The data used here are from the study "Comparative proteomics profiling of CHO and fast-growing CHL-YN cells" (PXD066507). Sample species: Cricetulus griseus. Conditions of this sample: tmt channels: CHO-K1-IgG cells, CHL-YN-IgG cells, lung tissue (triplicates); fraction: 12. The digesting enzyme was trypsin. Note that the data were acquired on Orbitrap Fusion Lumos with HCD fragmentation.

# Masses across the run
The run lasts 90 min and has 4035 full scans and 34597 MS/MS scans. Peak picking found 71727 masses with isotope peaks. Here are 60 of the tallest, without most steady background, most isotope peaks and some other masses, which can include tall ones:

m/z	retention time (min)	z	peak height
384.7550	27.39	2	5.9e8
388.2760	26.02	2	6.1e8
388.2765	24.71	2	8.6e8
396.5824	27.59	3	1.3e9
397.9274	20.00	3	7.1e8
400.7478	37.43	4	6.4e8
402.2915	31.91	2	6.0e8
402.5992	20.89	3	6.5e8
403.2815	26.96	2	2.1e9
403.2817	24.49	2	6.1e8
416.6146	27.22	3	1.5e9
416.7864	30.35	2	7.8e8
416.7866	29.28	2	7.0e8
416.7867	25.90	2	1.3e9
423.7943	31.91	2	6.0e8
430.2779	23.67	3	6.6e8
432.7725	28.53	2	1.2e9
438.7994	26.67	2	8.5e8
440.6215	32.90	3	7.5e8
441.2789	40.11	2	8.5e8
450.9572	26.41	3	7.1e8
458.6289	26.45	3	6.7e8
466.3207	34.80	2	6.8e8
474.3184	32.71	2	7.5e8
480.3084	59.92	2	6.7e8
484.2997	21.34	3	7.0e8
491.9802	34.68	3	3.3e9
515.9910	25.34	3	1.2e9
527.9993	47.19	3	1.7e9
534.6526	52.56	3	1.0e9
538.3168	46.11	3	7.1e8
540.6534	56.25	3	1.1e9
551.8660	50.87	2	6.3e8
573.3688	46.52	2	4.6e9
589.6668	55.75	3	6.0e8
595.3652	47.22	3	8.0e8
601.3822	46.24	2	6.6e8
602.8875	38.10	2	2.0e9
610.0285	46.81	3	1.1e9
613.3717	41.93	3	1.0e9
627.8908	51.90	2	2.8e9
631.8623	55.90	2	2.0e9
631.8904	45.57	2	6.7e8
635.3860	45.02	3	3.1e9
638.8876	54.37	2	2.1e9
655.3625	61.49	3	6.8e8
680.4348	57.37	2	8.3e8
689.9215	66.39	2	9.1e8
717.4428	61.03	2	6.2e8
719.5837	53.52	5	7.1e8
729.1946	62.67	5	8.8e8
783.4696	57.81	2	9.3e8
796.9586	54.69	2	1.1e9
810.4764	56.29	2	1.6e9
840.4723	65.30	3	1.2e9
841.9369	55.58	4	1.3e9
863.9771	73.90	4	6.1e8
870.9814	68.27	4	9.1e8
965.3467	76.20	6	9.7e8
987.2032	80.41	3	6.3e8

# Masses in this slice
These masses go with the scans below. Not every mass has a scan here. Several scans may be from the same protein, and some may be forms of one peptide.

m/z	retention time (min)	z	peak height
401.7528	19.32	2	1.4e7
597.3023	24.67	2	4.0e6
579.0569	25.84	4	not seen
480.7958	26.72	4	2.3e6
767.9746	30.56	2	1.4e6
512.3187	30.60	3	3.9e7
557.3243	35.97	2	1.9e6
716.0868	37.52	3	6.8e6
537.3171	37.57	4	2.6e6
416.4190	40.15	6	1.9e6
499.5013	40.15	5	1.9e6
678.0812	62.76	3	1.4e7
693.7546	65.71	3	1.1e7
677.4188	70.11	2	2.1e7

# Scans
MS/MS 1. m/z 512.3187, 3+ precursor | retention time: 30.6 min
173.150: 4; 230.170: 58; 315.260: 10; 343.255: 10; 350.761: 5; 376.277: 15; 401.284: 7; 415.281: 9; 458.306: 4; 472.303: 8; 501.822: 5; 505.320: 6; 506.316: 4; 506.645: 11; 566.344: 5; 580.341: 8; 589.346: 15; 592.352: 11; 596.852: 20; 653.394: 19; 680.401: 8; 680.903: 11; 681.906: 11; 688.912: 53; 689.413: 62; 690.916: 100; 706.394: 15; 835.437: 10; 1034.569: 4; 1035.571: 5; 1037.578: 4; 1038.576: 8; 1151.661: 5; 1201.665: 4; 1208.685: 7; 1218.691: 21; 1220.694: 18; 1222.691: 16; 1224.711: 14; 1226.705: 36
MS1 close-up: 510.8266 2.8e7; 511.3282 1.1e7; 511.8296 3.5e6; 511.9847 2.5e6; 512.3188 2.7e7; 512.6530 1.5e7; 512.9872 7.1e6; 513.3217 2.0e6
Ion assignments: 376.277 y1, 505.320 y2, 592.352 y3, 706.394 y4, 835.437 y5, 596.852 y6 2+, 343.255 b1, 350.761 b2 2+, 415.281 b3 2+, 472.303 b4 2+, 580.341 b6 2+, 315.260 a1, 506.316 p-H2O 3+, 506.645 p-NH3 3+, 230.170 whole tag
Rank 1: [TMT6plex]-IK[TMT6plex]ENSEK[TMT6plex] - 98%
Protein: Proteasome (prosome, macropain) 26S subunit, ATPase 3 (Psmc3, A0A8C2QDK8)

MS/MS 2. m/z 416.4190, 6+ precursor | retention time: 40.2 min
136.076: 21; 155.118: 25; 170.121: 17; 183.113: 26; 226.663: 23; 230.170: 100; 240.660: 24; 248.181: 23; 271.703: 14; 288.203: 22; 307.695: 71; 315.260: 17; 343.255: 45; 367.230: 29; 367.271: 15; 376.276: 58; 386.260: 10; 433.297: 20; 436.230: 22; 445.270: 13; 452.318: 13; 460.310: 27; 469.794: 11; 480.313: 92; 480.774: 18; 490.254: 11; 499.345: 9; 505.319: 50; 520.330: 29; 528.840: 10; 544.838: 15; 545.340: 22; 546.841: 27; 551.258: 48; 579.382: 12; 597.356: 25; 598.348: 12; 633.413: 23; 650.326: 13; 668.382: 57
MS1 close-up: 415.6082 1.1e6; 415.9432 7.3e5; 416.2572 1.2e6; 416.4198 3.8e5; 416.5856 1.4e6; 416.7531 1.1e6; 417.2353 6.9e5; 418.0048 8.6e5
Ion assignments: 376.276 y1, 367.271 y2 2+, 460.310 y3 2+, 528.840 y4 2+, 367.230 b1, 469.794 b4 2+, 598.348 b6 2+, 520.330 y4-NH3 2+, 230.170 whole tag
Rank 1: [TMT6plex]-HVK[TMT6plex]DEQIEHWK[TMT6plex]K[TMT6plex] - 99%
Protein: Lysine-specific histone demethylase 1A (Kdm1a, A0A9J7FBJ8)

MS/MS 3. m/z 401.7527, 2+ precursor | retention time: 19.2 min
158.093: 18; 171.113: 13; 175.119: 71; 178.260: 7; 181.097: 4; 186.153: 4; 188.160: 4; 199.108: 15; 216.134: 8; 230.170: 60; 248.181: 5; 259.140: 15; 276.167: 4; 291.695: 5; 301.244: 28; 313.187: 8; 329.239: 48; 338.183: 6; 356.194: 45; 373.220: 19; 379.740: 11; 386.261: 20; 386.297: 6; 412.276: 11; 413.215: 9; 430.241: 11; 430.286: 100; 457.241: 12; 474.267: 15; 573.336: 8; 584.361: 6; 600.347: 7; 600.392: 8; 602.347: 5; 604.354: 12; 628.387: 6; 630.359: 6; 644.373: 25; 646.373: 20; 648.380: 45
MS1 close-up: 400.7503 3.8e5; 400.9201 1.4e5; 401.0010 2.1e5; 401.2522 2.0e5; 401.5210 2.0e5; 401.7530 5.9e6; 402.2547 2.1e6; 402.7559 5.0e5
Ion assignments: -
Rank 1: no peptide assigned

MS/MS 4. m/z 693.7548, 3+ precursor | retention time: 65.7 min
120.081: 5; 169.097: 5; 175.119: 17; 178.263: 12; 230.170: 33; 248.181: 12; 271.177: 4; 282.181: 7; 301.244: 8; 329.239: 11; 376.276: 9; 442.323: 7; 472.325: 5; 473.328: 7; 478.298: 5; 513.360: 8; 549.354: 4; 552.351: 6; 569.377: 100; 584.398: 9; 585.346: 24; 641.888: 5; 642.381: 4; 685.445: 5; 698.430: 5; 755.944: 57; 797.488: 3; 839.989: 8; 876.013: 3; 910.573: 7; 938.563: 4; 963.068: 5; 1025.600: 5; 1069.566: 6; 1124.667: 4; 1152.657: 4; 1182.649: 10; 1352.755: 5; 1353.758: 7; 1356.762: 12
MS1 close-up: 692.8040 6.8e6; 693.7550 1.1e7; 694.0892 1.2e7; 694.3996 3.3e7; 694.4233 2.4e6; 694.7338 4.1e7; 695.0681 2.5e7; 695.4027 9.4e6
Ion assignments: 175.119 y1, 472.325 y4, 569.377 y5, 797.488 y7, 910.573 y8, 1025.600 y9, 1124.667 y10, 876.013 y16 2+, 329.239 b1, 442.323 b2, 513.360 b3, 584.398 b4, 685.445 b5, 478.298 b7 2+, 585.346 b9 2+, 641.888 b10 2+, 698.430 b11 2+, 755.944 b12 2+, 839.989 b14 2+, 271.177 y2-NH3, 552.351 y5-NH3, 938.563 b7-NH3, 1152.657 b9-NH3, 301.244 a1, 169.097 internal-PA, 282.181 internal-PAL, 230.170 whole tag
Rank 1: [TMT6plex]-VIAATNRVDILDPALLR - 99%
Protein: Proteasome (prosome, macropain) 26S subunit, ATPase 3 (Psmc3, A0A8C2QDK8)

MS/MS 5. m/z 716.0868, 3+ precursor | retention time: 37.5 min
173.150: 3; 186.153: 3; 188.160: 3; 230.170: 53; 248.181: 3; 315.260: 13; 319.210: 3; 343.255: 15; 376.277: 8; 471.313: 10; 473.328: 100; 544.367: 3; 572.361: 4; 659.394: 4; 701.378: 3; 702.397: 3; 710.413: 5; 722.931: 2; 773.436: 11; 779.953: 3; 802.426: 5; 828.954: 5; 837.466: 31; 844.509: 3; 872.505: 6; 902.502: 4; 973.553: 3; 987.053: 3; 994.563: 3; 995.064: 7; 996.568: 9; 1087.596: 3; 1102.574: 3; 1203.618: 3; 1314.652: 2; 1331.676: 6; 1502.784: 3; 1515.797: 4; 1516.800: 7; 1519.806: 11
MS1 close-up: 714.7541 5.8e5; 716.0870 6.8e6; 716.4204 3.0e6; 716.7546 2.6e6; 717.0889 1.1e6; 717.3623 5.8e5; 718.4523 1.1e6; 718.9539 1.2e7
Ion assignments: 376.277 y1, 473.328 y2, 702.397 y4, 902.502 y12 2+, 343.255 b1, 471.313 b2, 572.361 b3, 659.394 b4, 773.436 b5, 872.505 b6, 973.553 b7, 1087.596 b8, 722.931 b9 2+, 779.953 b10 2+, 837.466 b11 2+, 828.954 b11-NH3 2+, 315.260 a1, 544.367 a3, 844.509 a6, 710.413 p-NH3 3+, 701.378 internal-NK[TMT6plex]ND, 230.170 whole tag
Rank 1: [TMT6plex]-IQTSNVTNK[TMT6plex]NDPK[TMT6plex] - 99%
Protein: HnRNP-associated with lethal yellow (Raly, G3HAN3)

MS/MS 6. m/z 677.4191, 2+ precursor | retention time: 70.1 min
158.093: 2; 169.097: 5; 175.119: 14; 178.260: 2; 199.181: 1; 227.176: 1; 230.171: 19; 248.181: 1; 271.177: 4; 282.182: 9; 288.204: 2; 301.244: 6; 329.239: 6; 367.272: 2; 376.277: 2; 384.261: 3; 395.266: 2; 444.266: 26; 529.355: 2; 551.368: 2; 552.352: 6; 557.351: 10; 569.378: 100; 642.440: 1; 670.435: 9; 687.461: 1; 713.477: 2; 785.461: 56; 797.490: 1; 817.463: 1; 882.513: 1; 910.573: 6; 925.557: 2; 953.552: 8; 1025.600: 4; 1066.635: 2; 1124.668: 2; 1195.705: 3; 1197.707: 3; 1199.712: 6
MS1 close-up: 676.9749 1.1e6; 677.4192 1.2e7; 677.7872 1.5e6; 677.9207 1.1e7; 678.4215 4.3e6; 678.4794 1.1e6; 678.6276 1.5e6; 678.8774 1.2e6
Compared with scan 4, this peptide measures about 725.42 Da lighter. Recurring here: that scan's b1, y1, y5, y7, y8 and y9.
Ion assignments: 175.119 y1, 288.204 y2, 569.378 y5, 797.490 y7, 910.573 y8, 1025.600 y9, 329.239 b1, 444.266 b2, 557.351 b3, 670.435 b4, 785.461 b5, 882.513 b6, 953.552 b7, 1066.635 b8, 158.093 y1-NH3, 271.177 y2-NH3, 384.261 y3-NH3, 552.352 y5-NH3, 301.244 a1, 529.355 a3, 642.440 a4, 925.557 a7, 169.097 internal-PA, 199.181 internal-IL-CO, 227.176 internal-IL, 282.182 internal-PAL, 395.266 internal-PALL, 230.171 whole tag
Rank 1: [TMT6plex]-VDILDPALLR - 99%
Protein: Proteasome (prosome, macropain) 26S subunit, ATPase 3 (Psmc3, A0A8C2QDK8)

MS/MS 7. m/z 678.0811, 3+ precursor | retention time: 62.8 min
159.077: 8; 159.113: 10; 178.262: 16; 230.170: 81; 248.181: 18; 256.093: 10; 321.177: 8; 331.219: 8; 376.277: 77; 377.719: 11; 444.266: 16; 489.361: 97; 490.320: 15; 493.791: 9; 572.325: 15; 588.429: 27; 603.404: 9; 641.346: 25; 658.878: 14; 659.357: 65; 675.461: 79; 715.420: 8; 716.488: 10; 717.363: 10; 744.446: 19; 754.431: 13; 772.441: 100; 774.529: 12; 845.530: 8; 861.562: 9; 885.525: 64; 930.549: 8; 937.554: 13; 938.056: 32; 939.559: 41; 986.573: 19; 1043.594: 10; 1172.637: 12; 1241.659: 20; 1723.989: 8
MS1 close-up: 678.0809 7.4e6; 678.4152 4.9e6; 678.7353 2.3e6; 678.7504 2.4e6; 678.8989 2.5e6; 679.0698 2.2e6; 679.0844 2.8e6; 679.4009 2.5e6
Ion assignments: 376.277 y1, 490.320 y2, 603.404 y3, 716.488 y4, 845.530 y5, 331.219 b1, 717.363 b4, 658.878 b7 2+, 715.420 b8 2+, 230.170 whole tag
Rank 1: [TMT6plex]-TQEELK[TMT6plex]ELLNK[TMT6plex] - 99%
Protein: Lysine-specific histone demethylase 1A (Kdm1a, A0A9J7FBJ8)
Probably mixed in: [TMT6plex]-VDQSILTGESVSVIK[TMT6plex] (3+, m/z 678.40): 444.266 b2, 489.361 y2, 572.325 b3, 588.429 y3, 659.357 b4, 675.461 y4, 772.441 b5, 774.529 y5, 861.562 y6, 885.525 b6, 986.573 b7, 1043.594 b8, 1172.637 b9

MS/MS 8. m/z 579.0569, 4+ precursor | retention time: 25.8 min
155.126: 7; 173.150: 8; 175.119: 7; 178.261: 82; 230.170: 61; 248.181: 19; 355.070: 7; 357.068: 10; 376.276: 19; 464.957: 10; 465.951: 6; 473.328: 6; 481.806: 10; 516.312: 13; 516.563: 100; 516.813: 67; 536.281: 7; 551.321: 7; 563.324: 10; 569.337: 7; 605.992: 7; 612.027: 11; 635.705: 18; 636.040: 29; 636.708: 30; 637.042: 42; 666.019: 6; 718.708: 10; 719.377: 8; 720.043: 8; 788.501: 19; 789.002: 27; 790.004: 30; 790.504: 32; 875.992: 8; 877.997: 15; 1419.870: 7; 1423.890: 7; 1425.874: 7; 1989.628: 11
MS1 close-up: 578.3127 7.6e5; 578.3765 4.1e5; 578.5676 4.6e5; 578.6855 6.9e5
Ion assignments: -
Rank 1: unassigned

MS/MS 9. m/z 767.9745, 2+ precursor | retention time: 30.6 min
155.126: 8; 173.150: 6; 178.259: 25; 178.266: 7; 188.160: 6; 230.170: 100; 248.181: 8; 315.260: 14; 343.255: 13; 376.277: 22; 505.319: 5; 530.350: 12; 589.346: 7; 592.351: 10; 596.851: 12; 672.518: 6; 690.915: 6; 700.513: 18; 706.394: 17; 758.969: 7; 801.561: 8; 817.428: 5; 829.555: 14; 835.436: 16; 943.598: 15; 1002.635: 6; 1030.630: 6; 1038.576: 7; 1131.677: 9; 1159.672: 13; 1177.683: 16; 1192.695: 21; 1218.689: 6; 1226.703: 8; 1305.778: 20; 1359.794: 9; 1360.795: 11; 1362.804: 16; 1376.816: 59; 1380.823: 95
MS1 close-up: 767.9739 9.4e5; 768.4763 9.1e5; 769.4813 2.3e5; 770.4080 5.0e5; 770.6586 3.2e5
The same neutral mass as scan 1, at another charge and at about the same time. Shared peaks include that scan's b1, y1, y2, y3, y4, y5 and y6 2+.
Ion assignments: 376.277 y1, 505.319 y2, 592.351 y3, 706.394 y4, 835.436 y5, 1192.695 y6, 596.851 y6 2+, 343.255 b1, 700.513 b2, 829.555 b3, 943.598 b4, 1030.630 b5, 1159.672 b6, 817.428 y5-H2O, 315.260 a1, 672.518 a2, 801.561 a3, 1002.635 a5, 1131.677 a6, 758.969 p-H2O 2+, 230.170 whole tag
Rank 1: [TMT6plex]-IK[TMT6plex]ENSEK[TMT6plex] - 98%
Protein: Proteasome (prosome, macropain) 26S subunit, ATPase 3 (Psmc3, A0A8C2QDK8)

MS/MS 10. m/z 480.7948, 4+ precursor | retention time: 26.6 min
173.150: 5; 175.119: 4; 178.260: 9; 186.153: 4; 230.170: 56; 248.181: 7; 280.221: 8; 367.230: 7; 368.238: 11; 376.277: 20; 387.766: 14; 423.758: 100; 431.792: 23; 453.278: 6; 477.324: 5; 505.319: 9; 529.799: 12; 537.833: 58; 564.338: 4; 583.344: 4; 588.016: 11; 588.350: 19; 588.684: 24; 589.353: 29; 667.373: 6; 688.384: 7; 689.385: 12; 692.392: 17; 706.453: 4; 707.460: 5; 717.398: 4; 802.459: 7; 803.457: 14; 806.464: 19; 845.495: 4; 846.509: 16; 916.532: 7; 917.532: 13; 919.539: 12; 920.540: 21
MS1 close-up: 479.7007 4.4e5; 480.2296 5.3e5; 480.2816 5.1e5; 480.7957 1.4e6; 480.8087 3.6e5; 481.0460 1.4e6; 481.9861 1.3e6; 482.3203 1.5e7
Ion assignments: 376.277 y1, 505.319 y2, 431.792 y3 2+, 537.833 y5 2+, 667.373 y8 2+, 846.509 b4, 423.758 b4 2+, 529.799 b6 2+, 230.170 whole tag
Rank 1: [TMT6plex]-K[TMT6plex]GSDPDK[TMT6plex]EK[TMT6plex] - 99%
Protein: Arf-GAP with GTPase, ANK repeat and PH domain-containing protein 1 (Agap1, A0A9J7GU86)

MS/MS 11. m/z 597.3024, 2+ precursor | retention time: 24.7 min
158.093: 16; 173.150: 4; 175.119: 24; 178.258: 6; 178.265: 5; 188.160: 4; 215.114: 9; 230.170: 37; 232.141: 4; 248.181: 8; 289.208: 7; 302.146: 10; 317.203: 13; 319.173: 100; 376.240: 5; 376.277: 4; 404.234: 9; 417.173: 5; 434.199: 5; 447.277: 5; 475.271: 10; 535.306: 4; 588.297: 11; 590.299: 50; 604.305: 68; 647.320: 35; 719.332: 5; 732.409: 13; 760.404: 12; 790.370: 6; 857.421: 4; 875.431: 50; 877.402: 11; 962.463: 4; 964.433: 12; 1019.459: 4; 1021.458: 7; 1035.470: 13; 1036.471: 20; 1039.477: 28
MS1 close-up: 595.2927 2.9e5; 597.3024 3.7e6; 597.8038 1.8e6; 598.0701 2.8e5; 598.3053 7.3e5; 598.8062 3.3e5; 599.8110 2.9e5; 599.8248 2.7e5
Ion assignments: 175.119 y1, 232.141 y2, 319.173 y3, 434.199 y4, 604.305 y6, 719.332 y7, 790.370 y8, 877.402 y9, 317.203 b1, 404.234 b2, 475.271 b3, 590.299 b4, 647.320 b5, 760.404 b6, 875.431 b7, 962.463 b8, 158.093 y1-NH3, 215.114 y2-NH3, 302.146 y3-NH3, 417.173 y4-NH3, 857.421 b7-H2O, 289.208 a1, 376.240 a2, 447.277 a3, 732.409 a6, 588.297 p-H2O 2+, 230.170 whole tag
Rank 1: [TMT6plex]-SSADGLDSGR - 99%
Protein: Elongin-A (Rpl11, A0A8C2MP66)

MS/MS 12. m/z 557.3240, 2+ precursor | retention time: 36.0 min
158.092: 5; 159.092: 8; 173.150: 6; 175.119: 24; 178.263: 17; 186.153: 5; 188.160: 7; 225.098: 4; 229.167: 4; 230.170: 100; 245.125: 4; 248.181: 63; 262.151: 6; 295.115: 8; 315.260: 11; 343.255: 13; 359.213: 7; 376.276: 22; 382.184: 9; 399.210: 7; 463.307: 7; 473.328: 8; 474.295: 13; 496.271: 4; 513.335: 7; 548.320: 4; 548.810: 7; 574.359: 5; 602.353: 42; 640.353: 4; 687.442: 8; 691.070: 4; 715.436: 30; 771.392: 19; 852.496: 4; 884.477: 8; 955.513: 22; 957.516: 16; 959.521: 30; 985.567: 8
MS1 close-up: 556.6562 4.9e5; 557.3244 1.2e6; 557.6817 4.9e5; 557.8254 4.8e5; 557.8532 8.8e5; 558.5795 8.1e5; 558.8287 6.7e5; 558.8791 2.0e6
Ion assignments: 175.119 y1, 262.151 y2, 399.210 y3, 640.353 y5, 771.392 y6, 343.255 b1, 474.295 b2, 602.353 b3, 715.436 b4, 852.496 b5, 158.092 y1-NH3, 245.125 y2-NH3, 382.184 y3-NH3, 315.260 a1, 574.359 a3, 687.442 a4, 548.320 p-H2O 2+, 548.810 p-NH3 2+, 230.170 whole tag
Rank 1: [TMT6plex]-IMQIHSR - 99%
Protein: Proteasome (prosome, macropain) 26S subunit, ATPase 3 (Psmc3, A0A8C2QDK8)

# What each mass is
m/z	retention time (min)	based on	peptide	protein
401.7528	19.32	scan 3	unknown	-
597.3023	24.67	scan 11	[TMT6plex]-SSADGLDSGR	Rpl11
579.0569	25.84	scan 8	unknown	-
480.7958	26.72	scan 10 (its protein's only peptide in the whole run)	[TMT6plex]-K[TMT6plex]GSDPDK[TMT6plex]EK[TMT6plex]	Agap1 (rests on one peptide)
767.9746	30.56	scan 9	[TMT6plex]-IK[TMT6plex]ENSEK[TMT6plex]	Psmc3
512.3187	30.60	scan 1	[TMT6plex]-IK[TMT6plex]ENSEK[TMT6plex]	Psmc3
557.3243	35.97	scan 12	[TMT6plex]-IMQIHSR	Psmc3
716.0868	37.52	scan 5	[TMT6plex]-IQTSNVTNK[TMT6plex]NDPK[TMT6plex]	Raly
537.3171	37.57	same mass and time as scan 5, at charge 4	[TMT6plex]-IQTSNVTNK[TMT6plex]NDPK[TMT6plex]	Raly
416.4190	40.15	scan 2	[TMT6plex]-HVK[TMT6plex]DEQIEHWK[TMT6plex]K[TMT6plex]	Kdm1a
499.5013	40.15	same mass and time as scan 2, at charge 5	[TMT6plex]-HVK[TMT6plex]DEQIEHWK[TMT6plex]K[TMT6plex]	Kdm1a
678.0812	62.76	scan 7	[TMT6plex]-TQEELK[TMT6plex]ELLNK[TMT6plex]	Kdm1a
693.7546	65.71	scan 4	[TMT6plex]-VIAATNRVDILDPALLR	Psmc3
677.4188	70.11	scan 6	[TMT6plex]-VDILDPALLR	Psmc3

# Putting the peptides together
- Scans 1, 4, 6, 9 and 12: 4 peptides of Proteasome (prosome, macropain) 26S subunit, ATPase 3 (Psmc3, A0A8C2QDK8). These scans cover residues 76-82, 331-347 and 368-374 of its 447 residues.
- Scans 2 and 7: 2 peptides of Lysine-specific histone demethylase 1A (Kdm1a, A0A9J7FBJ8). These scans cover residues 556-567 and 571-581 of its 986 residues.